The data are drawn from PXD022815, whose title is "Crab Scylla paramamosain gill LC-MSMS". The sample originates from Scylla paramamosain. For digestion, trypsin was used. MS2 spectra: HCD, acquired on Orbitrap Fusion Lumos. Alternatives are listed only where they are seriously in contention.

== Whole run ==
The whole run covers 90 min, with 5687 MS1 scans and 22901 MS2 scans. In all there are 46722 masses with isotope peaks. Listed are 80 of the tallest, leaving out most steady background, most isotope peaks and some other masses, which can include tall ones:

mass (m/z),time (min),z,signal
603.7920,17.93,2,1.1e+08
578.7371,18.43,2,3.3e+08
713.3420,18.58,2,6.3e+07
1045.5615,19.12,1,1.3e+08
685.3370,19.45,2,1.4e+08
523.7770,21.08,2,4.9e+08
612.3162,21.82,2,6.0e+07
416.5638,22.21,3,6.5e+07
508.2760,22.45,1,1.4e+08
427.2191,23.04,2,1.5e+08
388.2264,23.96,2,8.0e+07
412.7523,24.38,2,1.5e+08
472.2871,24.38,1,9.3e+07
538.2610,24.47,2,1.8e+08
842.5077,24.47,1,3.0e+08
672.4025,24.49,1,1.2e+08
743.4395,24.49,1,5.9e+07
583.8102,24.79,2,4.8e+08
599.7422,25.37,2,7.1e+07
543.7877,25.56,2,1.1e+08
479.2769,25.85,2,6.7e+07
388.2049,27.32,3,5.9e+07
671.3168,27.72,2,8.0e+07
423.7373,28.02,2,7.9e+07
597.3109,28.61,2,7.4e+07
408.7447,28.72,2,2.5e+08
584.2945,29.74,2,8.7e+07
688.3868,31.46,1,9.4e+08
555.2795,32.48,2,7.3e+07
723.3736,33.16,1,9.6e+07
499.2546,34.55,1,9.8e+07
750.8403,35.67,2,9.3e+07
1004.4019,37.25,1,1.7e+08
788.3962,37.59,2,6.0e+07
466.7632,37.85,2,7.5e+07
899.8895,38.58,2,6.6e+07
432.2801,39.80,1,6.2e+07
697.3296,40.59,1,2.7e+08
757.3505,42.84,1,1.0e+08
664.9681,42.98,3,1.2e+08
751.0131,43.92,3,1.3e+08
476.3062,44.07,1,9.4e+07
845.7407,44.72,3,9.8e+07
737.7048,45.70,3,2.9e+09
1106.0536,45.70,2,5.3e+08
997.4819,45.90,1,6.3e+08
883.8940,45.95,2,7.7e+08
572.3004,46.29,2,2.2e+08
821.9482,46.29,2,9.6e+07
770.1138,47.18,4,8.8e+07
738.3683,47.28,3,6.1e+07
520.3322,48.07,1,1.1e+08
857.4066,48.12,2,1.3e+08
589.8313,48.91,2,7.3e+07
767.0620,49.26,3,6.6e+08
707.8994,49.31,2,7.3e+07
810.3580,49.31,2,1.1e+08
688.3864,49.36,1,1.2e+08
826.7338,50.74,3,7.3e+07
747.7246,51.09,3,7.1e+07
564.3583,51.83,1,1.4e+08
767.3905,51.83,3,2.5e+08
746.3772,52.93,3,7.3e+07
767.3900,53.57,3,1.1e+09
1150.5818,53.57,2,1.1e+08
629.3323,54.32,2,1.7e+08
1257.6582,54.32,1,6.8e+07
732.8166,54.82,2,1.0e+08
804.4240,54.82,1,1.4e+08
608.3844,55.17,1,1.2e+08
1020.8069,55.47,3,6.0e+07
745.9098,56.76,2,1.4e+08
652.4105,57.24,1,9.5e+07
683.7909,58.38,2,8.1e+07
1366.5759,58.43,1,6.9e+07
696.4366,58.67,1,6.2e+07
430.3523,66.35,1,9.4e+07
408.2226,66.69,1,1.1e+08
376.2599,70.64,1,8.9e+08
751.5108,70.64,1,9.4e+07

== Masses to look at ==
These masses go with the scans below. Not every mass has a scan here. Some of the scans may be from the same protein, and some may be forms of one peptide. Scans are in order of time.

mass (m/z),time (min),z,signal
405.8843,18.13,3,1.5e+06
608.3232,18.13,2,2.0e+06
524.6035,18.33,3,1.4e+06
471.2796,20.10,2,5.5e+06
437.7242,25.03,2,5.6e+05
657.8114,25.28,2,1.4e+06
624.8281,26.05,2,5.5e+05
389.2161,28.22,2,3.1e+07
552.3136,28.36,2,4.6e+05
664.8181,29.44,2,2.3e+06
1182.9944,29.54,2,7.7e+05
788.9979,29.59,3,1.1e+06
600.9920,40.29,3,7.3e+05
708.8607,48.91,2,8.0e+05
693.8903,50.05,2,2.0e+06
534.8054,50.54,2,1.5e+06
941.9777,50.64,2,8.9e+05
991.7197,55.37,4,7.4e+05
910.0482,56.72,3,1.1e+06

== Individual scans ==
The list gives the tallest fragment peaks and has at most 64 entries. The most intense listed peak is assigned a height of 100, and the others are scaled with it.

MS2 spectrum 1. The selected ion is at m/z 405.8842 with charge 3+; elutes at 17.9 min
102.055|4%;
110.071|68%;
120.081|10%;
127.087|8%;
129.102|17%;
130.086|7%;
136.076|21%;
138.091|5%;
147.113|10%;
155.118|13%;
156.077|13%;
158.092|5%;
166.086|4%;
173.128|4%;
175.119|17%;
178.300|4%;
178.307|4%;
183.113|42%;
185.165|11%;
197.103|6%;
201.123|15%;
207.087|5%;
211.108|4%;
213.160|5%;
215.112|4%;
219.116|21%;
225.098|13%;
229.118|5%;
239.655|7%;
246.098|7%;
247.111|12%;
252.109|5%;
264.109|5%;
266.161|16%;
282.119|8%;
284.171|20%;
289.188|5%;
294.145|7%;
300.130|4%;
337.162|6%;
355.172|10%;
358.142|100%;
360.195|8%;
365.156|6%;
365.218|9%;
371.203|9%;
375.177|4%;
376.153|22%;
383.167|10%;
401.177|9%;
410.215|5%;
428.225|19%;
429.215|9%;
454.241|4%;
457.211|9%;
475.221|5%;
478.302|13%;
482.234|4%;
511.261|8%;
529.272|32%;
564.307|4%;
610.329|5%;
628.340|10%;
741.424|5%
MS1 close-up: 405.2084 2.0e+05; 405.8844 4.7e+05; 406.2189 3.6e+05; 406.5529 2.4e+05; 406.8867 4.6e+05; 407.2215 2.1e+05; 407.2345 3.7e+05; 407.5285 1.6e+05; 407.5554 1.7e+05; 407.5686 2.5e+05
Suggested sequence: EVM[Oxidation]VLVTGSHK (secure, 99%)
Fragment ions: 102.055 a1, 110.071 immonium H, 129.102 y1-H2O, 130.086 y1-NH3, 147.113 y1, 185.165 int VL-CO, 197.103 int SH-CO, 201.123 a2, 207.087 int SH-H2O, 211.108 b2-H2O, 213.160 int VL, 219.116 int VM[Oxidation]-CO, 225.098 int SH, 229.118 b2, 247.111 int VM[Oxidation], 264.109 int GSH-H2O, 266.161 y2-H2O, 282.119 int GSH, 284.171 y2, 358.142 b3-H2O, 360.195 int M[Oxidation]VL, 371.203 y3, 376.153 b3, 383.167 int TGSH, 410.215 y4-H2O, 428.225 y4, 457.211 b4-H2O, 475.221 b4, 511.261 y5-H2O, 529.272 y5, 610.329 y6-H2O, 628.340 y6, 741.424 y7

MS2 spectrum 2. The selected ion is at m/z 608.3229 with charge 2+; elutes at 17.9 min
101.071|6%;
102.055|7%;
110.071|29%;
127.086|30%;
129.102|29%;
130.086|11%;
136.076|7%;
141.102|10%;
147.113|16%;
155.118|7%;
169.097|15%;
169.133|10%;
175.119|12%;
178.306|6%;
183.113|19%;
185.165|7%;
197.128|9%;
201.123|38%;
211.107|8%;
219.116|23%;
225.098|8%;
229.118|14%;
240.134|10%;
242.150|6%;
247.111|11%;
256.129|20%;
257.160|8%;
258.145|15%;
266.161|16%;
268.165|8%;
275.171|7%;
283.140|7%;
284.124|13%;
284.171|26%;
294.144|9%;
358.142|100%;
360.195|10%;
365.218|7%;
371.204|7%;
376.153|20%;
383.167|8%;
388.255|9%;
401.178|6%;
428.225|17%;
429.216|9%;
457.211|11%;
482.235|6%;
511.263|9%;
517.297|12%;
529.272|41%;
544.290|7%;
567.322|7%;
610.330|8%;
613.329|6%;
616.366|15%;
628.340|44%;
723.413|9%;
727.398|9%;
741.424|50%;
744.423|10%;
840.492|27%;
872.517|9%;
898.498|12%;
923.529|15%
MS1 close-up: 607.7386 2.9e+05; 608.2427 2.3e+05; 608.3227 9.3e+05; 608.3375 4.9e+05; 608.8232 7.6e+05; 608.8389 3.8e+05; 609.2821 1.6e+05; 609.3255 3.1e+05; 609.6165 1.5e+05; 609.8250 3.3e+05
The same neutral mass as scan 1, at another charge and at about the same time. Shared peaks include that scan's b3, y1, y2, y3, y4, y5, y6 and y7.
Suggested sequence: EVM[Oxidation]VLVTGSHK (secure, 99%)
Fragment ions: 102.055 a1, 110.071 immonium H, 129.102 y1-H2O, 130.086 y1-NH3, 147.113 y1, 201.123 a2, 211.107 b2-H2O, 219.116 int VM[Oxidation]-CO, 225.098 int SH, 229.118 b2, 240.134 int VTG-H2O, 247.111 int VM[Oxidation], 258.145 int VTG, 266.161 y2-H2O, 284.171 y2, 358.142 b3-H2O, 360.195 int M[Oxidation]VL, 371.204 y3, 376.153 b3, 383.167 int TGSH, 428.225 y4, 457.211 b4-H2O, 511.263 y5-H2O, 529.272 y5, 610.330 y6-H2O, 628.340 y6, 723.413 y7-H2O, 741.424 y7, 840.492 y8, 923.529 y9-CH4SO

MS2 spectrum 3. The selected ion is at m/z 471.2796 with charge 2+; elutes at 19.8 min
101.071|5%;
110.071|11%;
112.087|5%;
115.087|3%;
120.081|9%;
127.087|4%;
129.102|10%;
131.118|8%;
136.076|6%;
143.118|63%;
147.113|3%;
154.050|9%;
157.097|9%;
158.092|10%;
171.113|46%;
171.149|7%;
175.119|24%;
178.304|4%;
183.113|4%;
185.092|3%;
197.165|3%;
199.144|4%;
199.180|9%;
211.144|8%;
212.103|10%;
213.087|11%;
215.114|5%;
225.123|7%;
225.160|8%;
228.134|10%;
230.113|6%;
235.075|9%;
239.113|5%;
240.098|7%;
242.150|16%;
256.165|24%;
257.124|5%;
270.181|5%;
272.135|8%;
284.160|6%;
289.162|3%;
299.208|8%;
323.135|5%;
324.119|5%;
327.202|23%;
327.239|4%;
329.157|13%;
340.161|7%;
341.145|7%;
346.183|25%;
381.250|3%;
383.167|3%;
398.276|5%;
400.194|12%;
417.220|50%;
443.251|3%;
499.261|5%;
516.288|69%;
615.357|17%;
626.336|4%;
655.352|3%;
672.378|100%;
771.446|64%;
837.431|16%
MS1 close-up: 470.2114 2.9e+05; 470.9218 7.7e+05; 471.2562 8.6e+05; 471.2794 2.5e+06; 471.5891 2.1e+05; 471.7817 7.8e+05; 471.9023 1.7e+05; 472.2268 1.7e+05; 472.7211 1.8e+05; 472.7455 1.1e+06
Suggested sequence: GIVGQLAQR (uncertain, 55%); anything else (uncertain, 45%)
Fragment ions: 101.071 immonium Q, 112.087 immonium R-NH3, 129.102 int VG-CO, 143.118 a2, 157.097 int VG, 158.092 y1-NH3, 171.113 b2, 175.119 y1, 242.150 int QL, 270.181 b3, 299.208 a4, 327.202 b4, 615.357 y5, 655.352 y6-NH3, 672.378 y6, 771.446 y7

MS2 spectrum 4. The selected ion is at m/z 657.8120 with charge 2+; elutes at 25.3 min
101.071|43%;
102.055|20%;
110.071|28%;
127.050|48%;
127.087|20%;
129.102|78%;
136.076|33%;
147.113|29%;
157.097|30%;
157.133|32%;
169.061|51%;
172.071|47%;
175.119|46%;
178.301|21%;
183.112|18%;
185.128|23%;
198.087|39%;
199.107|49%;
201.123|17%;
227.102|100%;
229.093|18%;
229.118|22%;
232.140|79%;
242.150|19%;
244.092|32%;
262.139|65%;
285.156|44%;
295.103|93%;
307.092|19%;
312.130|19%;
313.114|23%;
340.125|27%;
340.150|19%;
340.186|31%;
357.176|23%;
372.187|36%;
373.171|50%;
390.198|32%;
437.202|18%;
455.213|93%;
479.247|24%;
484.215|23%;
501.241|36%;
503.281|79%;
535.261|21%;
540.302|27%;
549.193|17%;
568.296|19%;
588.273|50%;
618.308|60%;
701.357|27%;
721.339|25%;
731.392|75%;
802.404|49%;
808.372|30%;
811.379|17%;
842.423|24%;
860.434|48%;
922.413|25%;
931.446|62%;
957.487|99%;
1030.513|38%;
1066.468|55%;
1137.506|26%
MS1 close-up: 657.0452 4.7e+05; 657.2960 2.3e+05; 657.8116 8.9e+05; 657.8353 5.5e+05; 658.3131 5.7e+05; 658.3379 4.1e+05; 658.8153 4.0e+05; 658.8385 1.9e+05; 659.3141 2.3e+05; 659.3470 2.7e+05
Suggested sequence: EGGNPELDLQDK (secure, 99%)
Fragment ions: 101.071 immonium Q, 102.055 a1, 129.102 y1-H2O, 147.113 y1, 169.061 b2-H2O, 229.093 int GGN, 244.092 b3, 262.139 y2, 340.125 b4-H2O, 340.186 int PEL, 357.176 int DLQ, 372.187 y3-H2O, 373.171 y3-NH3, 390.198 y3, 455.213 int PELD, 479.247 y8^2+, 503.281 y4, 568.296 int PELDL, 618.308 y5, 731.392 y6, 842.423 y7-H2O, 860.434 y7, 957.487 y8

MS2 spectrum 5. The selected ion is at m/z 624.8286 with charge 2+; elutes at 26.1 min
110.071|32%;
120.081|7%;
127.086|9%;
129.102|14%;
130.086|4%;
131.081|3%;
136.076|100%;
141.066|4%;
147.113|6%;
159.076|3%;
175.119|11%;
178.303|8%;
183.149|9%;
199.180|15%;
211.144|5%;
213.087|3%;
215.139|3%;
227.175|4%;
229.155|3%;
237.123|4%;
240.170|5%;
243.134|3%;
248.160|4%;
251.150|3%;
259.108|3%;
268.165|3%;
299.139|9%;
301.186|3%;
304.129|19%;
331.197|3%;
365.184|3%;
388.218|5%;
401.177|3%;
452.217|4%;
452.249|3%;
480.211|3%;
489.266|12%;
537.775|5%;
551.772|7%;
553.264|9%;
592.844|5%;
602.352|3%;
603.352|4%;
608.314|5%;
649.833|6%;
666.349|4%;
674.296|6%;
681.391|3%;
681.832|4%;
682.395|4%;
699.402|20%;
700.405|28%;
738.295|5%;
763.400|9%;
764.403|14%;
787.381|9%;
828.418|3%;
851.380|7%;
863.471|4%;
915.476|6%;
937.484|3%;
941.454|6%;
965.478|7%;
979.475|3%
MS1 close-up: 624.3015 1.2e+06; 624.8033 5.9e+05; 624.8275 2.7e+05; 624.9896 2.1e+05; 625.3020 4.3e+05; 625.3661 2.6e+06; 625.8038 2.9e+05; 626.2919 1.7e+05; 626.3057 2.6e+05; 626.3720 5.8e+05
Suggested sequence: IIK[Carbamyl]LEEDM[Oxidation]AK (outside chance, 35%); anything else (favoured, 65%)
Fragment ions: 129.102 y1-H2O, 130.086 y1-NH3, 147.113 y1, 199.180 a2, 227.175 b2, 301.186 y3-CH4SO, 365.184 y3, 480.211 y4, 551.772 b9^2+, 674.296 y6-CH4SO, 738.295 y6, 787.381 y7-CH4SO, 851.380 y7

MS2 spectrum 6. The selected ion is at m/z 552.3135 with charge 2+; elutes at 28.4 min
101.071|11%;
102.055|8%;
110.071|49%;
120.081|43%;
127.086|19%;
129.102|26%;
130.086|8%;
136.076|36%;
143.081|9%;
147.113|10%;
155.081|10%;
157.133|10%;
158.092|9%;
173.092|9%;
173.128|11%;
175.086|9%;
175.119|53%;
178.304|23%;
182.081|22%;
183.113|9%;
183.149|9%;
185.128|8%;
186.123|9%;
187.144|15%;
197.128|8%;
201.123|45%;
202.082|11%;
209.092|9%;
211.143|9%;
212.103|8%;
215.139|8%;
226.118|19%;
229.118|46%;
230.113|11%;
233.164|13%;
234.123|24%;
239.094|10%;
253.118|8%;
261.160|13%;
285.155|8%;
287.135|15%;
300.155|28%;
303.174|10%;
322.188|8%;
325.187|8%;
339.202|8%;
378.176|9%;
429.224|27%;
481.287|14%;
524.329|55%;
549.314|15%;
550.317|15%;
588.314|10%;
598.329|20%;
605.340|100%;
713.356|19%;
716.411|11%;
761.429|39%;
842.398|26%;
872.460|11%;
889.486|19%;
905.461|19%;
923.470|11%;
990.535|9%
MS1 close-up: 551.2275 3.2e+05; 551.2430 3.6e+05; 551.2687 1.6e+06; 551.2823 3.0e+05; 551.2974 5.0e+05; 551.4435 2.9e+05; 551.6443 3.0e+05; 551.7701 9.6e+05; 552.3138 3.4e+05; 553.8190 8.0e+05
Suggested sequence: ITQGVPLYGR (secure, 99%)
Fragment ions: 101.071 immonium Q, 136.076 immonium Y, 158.092 y1-NH3, 175.119 y1, 187.144 a2, 197.128 b2-H2O, 215.139 b2, 285.155 int QGV, 287.135 int TQG, 303.174 y5^2+, 325.187 b3-H2O, 378.176 y3-NH3, 588.314 y5-NH3, 605.340 y5, 761.429 y7, 872.460 y8-NH3, 889.486 y8, 990.535 y9

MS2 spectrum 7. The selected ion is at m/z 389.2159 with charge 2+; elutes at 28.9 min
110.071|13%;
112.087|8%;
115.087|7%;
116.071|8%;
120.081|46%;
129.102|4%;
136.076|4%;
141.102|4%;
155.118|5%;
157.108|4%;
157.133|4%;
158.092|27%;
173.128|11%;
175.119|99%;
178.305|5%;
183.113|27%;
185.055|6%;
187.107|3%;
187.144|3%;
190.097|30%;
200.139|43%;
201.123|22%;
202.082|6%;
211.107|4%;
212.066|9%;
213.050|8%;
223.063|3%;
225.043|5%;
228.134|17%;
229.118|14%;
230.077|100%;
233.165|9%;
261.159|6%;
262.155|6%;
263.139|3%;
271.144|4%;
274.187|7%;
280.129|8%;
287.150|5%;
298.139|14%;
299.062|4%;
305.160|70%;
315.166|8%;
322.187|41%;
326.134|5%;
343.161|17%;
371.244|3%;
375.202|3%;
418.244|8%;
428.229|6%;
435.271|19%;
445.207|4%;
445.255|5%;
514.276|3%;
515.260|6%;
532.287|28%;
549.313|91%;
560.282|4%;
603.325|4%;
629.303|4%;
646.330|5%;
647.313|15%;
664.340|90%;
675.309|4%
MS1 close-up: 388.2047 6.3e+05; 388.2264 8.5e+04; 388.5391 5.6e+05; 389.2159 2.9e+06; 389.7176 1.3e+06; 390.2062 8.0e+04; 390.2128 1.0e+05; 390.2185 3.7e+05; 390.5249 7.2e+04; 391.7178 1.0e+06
Suggested sequence: none found

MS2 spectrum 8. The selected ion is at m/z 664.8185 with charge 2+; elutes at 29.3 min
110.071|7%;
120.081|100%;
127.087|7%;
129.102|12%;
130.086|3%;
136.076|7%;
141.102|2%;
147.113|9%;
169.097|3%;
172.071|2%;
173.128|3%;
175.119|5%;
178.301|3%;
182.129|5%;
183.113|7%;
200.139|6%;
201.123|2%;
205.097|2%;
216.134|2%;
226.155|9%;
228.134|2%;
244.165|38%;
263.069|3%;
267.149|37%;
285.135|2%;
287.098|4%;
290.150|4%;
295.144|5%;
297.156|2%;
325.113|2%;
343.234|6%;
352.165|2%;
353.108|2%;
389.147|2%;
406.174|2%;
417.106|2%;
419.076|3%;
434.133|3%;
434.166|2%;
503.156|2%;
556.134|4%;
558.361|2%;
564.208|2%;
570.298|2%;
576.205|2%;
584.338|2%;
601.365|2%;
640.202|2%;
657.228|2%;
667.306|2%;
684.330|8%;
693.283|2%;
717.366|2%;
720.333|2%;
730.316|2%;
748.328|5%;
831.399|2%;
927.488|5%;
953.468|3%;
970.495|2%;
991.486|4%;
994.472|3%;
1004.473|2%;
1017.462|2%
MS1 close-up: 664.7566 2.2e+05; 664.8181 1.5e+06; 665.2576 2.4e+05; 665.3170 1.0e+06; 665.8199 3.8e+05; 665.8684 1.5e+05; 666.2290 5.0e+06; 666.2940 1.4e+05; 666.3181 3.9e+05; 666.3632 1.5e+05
Suggested sequence: FFGNDM[Oxidation]SK[Carbamyl]VPK (probable, 90%)
Fragment ions: 120.081 immonium F, 129.102 y1-H2O, 130.086 y1-NH3, 147.113 y1, 172.071 int GN, 205.097 int FG, 226.155 y2-H2O, 244.165 y2, 263.069 int DM[Oxidation], 267.149 a2, 287.098 int GND, 295.144 b2, 343.234 y3, 352.165 b3, 406.174 int M[Oxidation]SK[Carbamyl], 434.133 int GNDM[Oxidation], 434.166 int FGND, 564.208 b5-NH3, 584.338 y5-NH3, 601.365 y5, 970.495 y9-CH4SO, 1017.462 y9-NH3

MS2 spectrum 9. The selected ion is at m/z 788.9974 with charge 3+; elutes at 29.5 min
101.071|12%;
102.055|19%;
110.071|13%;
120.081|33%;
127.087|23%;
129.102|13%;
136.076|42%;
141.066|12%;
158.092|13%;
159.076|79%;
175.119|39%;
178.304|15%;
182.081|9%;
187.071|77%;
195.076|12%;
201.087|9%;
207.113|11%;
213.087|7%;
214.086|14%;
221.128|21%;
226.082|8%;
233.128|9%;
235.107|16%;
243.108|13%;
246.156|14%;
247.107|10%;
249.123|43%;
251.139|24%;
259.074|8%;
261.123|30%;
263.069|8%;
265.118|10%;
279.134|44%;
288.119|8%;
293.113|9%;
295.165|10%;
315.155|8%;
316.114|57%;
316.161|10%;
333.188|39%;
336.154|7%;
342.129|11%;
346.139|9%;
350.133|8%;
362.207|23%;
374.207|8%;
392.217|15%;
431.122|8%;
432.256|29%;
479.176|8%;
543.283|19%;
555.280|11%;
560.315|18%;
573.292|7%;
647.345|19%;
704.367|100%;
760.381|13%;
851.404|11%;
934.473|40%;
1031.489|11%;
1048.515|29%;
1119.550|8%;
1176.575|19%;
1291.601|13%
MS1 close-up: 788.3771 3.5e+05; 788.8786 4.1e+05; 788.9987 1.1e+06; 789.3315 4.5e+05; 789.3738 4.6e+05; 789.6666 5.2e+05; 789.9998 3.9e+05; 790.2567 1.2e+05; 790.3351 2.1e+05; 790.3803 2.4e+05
Suggested sequence: DAEYAANQM[Oxidation]DGANFM[Oxidation]GSQVSAR (secure, 99%)
Fragment ions: 101.071 immonium Q, 102.055 immonium E, 120.081 immonium F, 136.076 immonium Y, 158.092 y1-NH3, 159.076 a2, 175.119 y1, 187.071 b2, 201.087 int AE, 207.113 int YA-CO, 235.107 int YA, 243.108 int NQ, 246.156 y2, 263.069 int M[Oxidation]D, 265.118 int EY-CO, 288.119 a3, 293.113 int EY, 316.114 b3, 316.161 y3-NH3, 333.188 y3, 432.256 y4, 479.176 b4, 543.283 y5-NH3, 560.315 y5, 647.345 y6, 704.367 y7, 851.404 y8, 934.473 y9-CH4SO, 1048.515 y10-CH4SO, 1119.550 y11-CH4SO, 1176.575 y12-CH4SO, 1291.601 y13-CH4SO

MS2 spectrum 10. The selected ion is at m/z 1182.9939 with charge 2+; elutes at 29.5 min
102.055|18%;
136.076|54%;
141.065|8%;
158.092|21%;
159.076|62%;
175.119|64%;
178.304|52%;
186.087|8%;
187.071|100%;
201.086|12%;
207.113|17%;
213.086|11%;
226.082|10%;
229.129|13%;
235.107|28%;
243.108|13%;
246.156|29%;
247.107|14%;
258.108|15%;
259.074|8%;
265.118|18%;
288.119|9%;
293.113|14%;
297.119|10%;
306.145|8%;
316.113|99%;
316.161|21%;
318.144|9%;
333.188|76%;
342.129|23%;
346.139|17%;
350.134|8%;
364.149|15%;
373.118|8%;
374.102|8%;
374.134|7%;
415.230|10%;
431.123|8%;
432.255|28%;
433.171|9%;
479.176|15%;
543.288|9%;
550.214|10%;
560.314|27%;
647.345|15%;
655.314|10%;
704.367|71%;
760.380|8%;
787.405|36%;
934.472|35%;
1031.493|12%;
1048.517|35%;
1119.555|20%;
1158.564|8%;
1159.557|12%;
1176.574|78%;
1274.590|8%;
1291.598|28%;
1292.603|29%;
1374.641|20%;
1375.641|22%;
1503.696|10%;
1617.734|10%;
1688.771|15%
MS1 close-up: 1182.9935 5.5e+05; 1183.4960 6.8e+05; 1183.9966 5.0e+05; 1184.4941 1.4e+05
The same neutral mass as scan 9, in a different charge state and at about the same time. Recurring here: scan 9's b4, y1, y2, y3, y4, y5, y6 and y7.
Suggested sequence: DAEYAANQM[Oxidation]DGANFM[Oxidation]GSQVSAR (secure, 99%)
Fragment ions: 102.055 immonium E, 136.076 immonium Y, 158.092 y1-NH3, 159.076 a2, 175.119 y1, 186.087 int AN, 187.071 b2, 201.086 int AE, 207.113 int YA-CO, 229.129 y2-NH3, 235.107 int YA, 243.108 int NQ, 246.156 y2, 265.118 int EY-CO, 288.119 a3, 293.113 int EY, 306.145 int YAA, 316.113 b3, 316.161 y3-NH3, 333.188 y3, 346.139 int AEY-H2O, 364.149 int AEY, 415.230 y4-NH3, 432.255 y4, 479.176 b4, 543.288 y5-NH3, 550.214 b5, 560.314 y5, 647.345 y6, 704.367 y7, 787.405 y8-CH4SO, 934.472 y9-CH4SO, 1048.517 y10-CH4SO, 1119.555 y11-CH4SO, 1176.574 y12-CH4SO, 1291.598 y13-CH4SO, 1292.603 y13-CH4SO isotope

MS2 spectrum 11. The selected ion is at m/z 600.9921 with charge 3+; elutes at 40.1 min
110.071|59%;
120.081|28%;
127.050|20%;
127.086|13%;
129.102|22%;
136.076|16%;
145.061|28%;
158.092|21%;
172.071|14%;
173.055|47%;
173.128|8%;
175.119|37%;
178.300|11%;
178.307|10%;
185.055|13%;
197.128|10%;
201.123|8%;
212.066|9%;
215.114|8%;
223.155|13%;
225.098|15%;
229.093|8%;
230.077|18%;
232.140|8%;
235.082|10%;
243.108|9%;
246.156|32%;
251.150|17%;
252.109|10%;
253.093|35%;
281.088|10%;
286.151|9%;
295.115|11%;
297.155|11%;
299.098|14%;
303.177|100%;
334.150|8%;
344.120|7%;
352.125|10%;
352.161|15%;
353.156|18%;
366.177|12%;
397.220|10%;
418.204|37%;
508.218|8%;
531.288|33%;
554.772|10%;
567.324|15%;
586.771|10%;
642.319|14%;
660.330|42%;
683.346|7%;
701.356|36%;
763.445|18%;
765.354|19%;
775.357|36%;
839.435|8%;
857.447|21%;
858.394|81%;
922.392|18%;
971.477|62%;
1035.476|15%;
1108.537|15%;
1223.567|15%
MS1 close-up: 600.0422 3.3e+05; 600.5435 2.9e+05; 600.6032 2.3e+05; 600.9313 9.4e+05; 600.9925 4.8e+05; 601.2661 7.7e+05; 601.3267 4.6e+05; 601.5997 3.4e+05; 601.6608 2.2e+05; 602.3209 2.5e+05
Suggested sequence: VPK[Carbamyl]QALTVGVGTVM[Oxidation]DAR (uncertain, 40%); anything else (uncertain, 60%)
Fragment ions: 158.092 y1-NH3, 175.119 y1, 197.128 b2, 246.156 y2, 508.218 y4, 567.324 b5, 701.356 y7-CH4SO, 763.445 b7-H2O, 765.354 y7, 857.447 y9-CH4SO

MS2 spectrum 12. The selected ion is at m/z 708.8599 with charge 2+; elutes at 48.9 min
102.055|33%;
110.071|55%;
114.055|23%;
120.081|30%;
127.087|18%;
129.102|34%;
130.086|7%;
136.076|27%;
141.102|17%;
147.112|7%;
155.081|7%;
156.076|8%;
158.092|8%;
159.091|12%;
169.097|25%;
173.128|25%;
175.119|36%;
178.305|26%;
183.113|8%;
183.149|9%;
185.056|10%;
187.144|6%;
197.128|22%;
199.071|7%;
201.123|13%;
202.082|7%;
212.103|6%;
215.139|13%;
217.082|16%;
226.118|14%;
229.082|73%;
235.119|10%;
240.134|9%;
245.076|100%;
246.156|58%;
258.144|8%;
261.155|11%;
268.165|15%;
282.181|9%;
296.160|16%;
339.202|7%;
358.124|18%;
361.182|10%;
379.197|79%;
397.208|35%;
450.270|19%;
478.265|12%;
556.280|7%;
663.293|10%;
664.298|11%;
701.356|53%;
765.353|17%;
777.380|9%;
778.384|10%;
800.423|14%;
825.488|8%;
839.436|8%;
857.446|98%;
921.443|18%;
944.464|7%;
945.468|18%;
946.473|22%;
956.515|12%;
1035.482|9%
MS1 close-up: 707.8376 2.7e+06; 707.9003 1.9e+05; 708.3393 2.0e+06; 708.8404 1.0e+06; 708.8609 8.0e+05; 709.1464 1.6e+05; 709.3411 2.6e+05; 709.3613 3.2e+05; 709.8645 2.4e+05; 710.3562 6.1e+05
Suggested sequence: [Gln->pyro-Glu]-QALTVGVGTVM[Oxidation]DAR (secure, 99%)
Fragment ions: 155.081 a2, 158.092 y1-NH3, 175.119 y1, 240.134 int TVG-H2O, 246.156 y2, 258.144 int TVG, 268.165 a3, 296.160 b3, 361.182 y3, 379.197 b4-H2O, 397.208 b4, 478.265 b5-H2O, 701.356 y7-CH4SO, 765.353 y7, 800.423 y8-CH4SO, 857.446 y9-CH4SO, 921.443 y9, 956.515 y10-CH4SO

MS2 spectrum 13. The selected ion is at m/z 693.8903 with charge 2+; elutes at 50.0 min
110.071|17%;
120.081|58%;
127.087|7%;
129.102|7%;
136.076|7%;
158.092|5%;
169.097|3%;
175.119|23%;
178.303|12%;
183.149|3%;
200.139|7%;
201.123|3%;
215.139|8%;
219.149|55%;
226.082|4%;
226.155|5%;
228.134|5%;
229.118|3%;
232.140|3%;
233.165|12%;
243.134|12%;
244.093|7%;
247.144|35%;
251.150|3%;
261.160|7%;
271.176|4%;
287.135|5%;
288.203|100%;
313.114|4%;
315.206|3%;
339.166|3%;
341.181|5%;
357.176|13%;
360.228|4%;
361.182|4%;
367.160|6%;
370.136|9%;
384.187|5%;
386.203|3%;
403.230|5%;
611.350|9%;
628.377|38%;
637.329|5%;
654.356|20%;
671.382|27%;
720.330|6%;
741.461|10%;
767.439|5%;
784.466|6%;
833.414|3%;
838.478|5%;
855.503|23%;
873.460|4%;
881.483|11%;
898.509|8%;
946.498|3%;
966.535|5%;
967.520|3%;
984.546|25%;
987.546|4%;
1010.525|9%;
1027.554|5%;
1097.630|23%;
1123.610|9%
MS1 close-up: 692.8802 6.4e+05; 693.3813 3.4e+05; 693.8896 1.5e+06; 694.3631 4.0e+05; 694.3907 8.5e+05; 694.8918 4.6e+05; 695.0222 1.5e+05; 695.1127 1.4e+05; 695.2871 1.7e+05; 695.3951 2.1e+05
Suggested sequence: unidentified

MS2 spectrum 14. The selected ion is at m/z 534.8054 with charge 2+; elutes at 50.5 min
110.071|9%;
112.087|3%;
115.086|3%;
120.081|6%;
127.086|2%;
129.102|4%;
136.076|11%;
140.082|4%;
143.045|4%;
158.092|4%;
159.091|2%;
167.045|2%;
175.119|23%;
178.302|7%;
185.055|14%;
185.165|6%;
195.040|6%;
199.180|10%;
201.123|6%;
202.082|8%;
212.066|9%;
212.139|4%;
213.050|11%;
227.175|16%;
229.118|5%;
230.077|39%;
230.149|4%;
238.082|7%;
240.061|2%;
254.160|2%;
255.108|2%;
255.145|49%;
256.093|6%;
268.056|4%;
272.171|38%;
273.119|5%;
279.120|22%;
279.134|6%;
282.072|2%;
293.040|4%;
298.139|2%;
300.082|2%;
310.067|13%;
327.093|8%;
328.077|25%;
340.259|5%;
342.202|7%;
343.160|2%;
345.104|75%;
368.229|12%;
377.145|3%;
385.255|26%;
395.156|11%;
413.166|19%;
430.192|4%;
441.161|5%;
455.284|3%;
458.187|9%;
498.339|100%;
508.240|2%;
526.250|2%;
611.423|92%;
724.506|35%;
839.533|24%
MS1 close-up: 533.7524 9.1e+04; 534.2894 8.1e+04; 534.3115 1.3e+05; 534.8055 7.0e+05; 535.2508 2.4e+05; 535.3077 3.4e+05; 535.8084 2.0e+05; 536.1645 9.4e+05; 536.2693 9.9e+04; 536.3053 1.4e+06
Suggested sequence: DNDLIILPR (secure, 99%)
Fragment ions: 112.087 immonium R-NH3, 158.092 y1-NH3, 175.119 y1, 199.180 int LI-CO, 201.123 int DL-CO, 202.082 a2, 212.066 b2-H2O, 213.050 b2-NH3, 227.175 int LI, 229.118 int DL, 230.077 b2, 254.160 y2-H2O, 255.145 y2-NH3, 272.171 y2, 327.093 b3-H2O, 328.077 b3-NH3, 340.259 int LII, 342.202 int DLI, 343.160 int NDL, 345.104 b3, 368.229 y3-NH3, 385.255 y3, 430.192 a4, 441.161 b4-NH3, 455.284 int DLII, 458.187 b4, 498.339 y4, 611.423 y5, 724.506 y6, 839.533 y7

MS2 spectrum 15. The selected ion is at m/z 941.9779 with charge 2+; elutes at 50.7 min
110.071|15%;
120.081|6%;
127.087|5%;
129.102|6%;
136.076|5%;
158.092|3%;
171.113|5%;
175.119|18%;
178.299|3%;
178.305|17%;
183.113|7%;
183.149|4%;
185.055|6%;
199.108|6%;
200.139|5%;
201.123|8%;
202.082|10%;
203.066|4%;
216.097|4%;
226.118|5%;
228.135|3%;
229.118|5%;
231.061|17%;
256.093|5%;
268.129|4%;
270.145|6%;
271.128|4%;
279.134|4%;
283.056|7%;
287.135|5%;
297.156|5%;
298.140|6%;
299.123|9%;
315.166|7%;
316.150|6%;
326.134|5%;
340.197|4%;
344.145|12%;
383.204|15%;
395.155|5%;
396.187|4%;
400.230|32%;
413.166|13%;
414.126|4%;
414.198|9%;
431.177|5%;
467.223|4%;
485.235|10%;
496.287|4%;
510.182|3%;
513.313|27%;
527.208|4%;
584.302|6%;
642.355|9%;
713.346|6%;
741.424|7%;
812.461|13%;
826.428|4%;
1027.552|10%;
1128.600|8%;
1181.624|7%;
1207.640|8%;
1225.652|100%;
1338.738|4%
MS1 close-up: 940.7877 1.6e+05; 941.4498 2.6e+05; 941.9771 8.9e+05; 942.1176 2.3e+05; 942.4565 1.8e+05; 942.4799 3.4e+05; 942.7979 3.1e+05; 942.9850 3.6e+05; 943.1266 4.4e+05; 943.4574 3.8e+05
Suggested sequence: DDLSNIPTSQAVELPGAR (secure, 99%)
Fragment ions: 158.092 y1-NH3, 171.113 int AV, 175.119 y1, 183.113 int LS-H2O, 199.108 int PT, 200.139 int NI-CO, 201.123 int LS, 202.082 int SN, 203.066 a2, 216.097 int SQ, 226.118 int PGA, 228.135 int NI, 229.118 int DL, 231.061 b2, 287.135 int SQA, 297.156 int LSN-H2O, 315.166 int LSN, 316.150 a3, 326.134 b3-H2O, 344.145 b3, 383.204 y4-NH3, 400.230 y4, 413.166 b4-H2O, 414.198 int PTSQ, 431.177 b4, 485.235 int PTSQA, 496.287 y5-NH3, 513.313 y5, 527.208 b5-H2O, 584.302 int PTSQAV, 642.355 y6, 741.424 y7, 812.461 y8, 1027.552 y10, 1128.600 y11, 1207.640 y12-H2O, 1225.652 y12, 1338.738 y13

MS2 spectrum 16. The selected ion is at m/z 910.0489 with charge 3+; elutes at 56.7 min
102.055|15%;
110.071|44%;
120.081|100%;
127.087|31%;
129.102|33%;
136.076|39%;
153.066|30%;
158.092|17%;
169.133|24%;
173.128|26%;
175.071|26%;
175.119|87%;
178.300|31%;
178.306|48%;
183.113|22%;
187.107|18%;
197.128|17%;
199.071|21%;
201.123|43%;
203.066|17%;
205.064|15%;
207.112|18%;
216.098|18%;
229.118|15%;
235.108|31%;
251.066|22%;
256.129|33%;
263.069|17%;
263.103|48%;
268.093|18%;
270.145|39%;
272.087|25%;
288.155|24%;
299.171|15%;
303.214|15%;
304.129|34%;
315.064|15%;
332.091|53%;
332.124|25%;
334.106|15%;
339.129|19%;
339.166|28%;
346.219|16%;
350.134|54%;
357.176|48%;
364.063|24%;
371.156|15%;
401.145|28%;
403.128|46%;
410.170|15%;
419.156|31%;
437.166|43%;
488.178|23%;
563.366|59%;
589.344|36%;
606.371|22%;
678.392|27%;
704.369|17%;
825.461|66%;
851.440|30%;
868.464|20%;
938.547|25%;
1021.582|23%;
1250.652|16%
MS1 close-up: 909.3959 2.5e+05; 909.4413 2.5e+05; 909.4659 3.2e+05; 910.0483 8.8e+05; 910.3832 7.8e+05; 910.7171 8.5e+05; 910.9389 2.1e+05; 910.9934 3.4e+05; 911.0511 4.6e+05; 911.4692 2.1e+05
Suggested sequence: no reliable match

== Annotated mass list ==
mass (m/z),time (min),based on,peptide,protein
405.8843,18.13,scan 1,EVM[Oxidation]VLVTGSHK,Glucosamine-6-phosphate isomerase (A0AAW0TZY7)
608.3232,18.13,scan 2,EVM[Oxidation]VLVTGSHK,Glucosamine-6-phosphate isomerase (A0AAW0TZY7)
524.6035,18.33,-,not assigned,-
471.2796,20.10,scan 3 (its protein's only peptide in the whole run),GIVGQLAQR (uncertain),"Uncharacterized protein (A0AAW0SU52), if the peptide is right (rests on one peptide)"
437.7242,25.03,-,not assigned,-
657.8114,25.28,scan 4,EGGNPELDLQDK,Disease resistance R13L4/SHOC-2-like LRR domain-containing protein (A0AAW0SU11)
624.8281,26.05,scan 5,IIK[Carbamyl]LEEDM[Oxidation]AK (only a guess),"Protein disulfide-isomerase (A0AAW0SPC2), if the peptide is right"
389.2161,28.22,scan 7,not assigned,-
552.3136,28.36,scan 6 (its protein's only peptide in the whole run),ITQGVPLYGR,Chitinase (A0AAW0STD4) (rests on one peptide)
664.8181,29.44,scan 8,FFGNDM[Oxidation]SK[Carbamyl]VPK,Glucosamine-6-phosphate isomerase (A0AAW0TZY7)
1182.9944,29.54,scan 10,DAEYAANQM[Oxidation]DGANFM[Oxidation]GSQVSAR,RRM domain-containing protein (A0AAW0US03)
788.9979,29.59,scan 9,DAEYAANQM[Oxidation]DGANFM[Oxidation]GSQVSAR,RRM domain-containing protein (A0AAW0US03)
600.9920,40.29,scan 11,VPK[Carbamyl]QALTVGVGTVM[Oxidation]DAR (only a guess),"Glucosamine-6-phosphate isomerase (A0AAW0TZY7), if the peptide is right"
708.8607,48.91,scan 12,[Gln->pyro-Glu]-QALTVGVGTVM[Oxidation]DAR,Glucosamine-6-phosphate isomerase (A0AAW0TZY7)
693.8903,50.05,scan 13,not assigned,-
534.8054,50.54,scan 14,DNDLIILPR,Disease resistance R13L4/SHOC-2-like LRR domain-containing protein (A0AAW0SU11)
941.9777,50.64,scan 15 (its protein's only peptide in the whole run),DDLSNIPTSQAVELPGAR,Protein ABHD14A (A0AAW0UIP3) (rests on one peptide)
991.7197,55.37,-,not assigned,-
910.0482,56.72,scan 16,not assigned,-

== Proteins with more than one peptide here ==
- Scans 1, 2, 8 and 12: 3 peptides of Glucosamine-6-phosphate isomerase (O3P69_013389, A0AAW0TZY7). These scans cover residues 237-272 of its 343 residues. Scan 11 may belong here too.
- Scans 4 and 14: 2 peptides of Disease resistance R13L4/SHOC-2-like LRR domain-containing protein (O3P69_011113, A0AAW0SU11). These scans cover residues 14-25 and 167-175 of its 276 residues.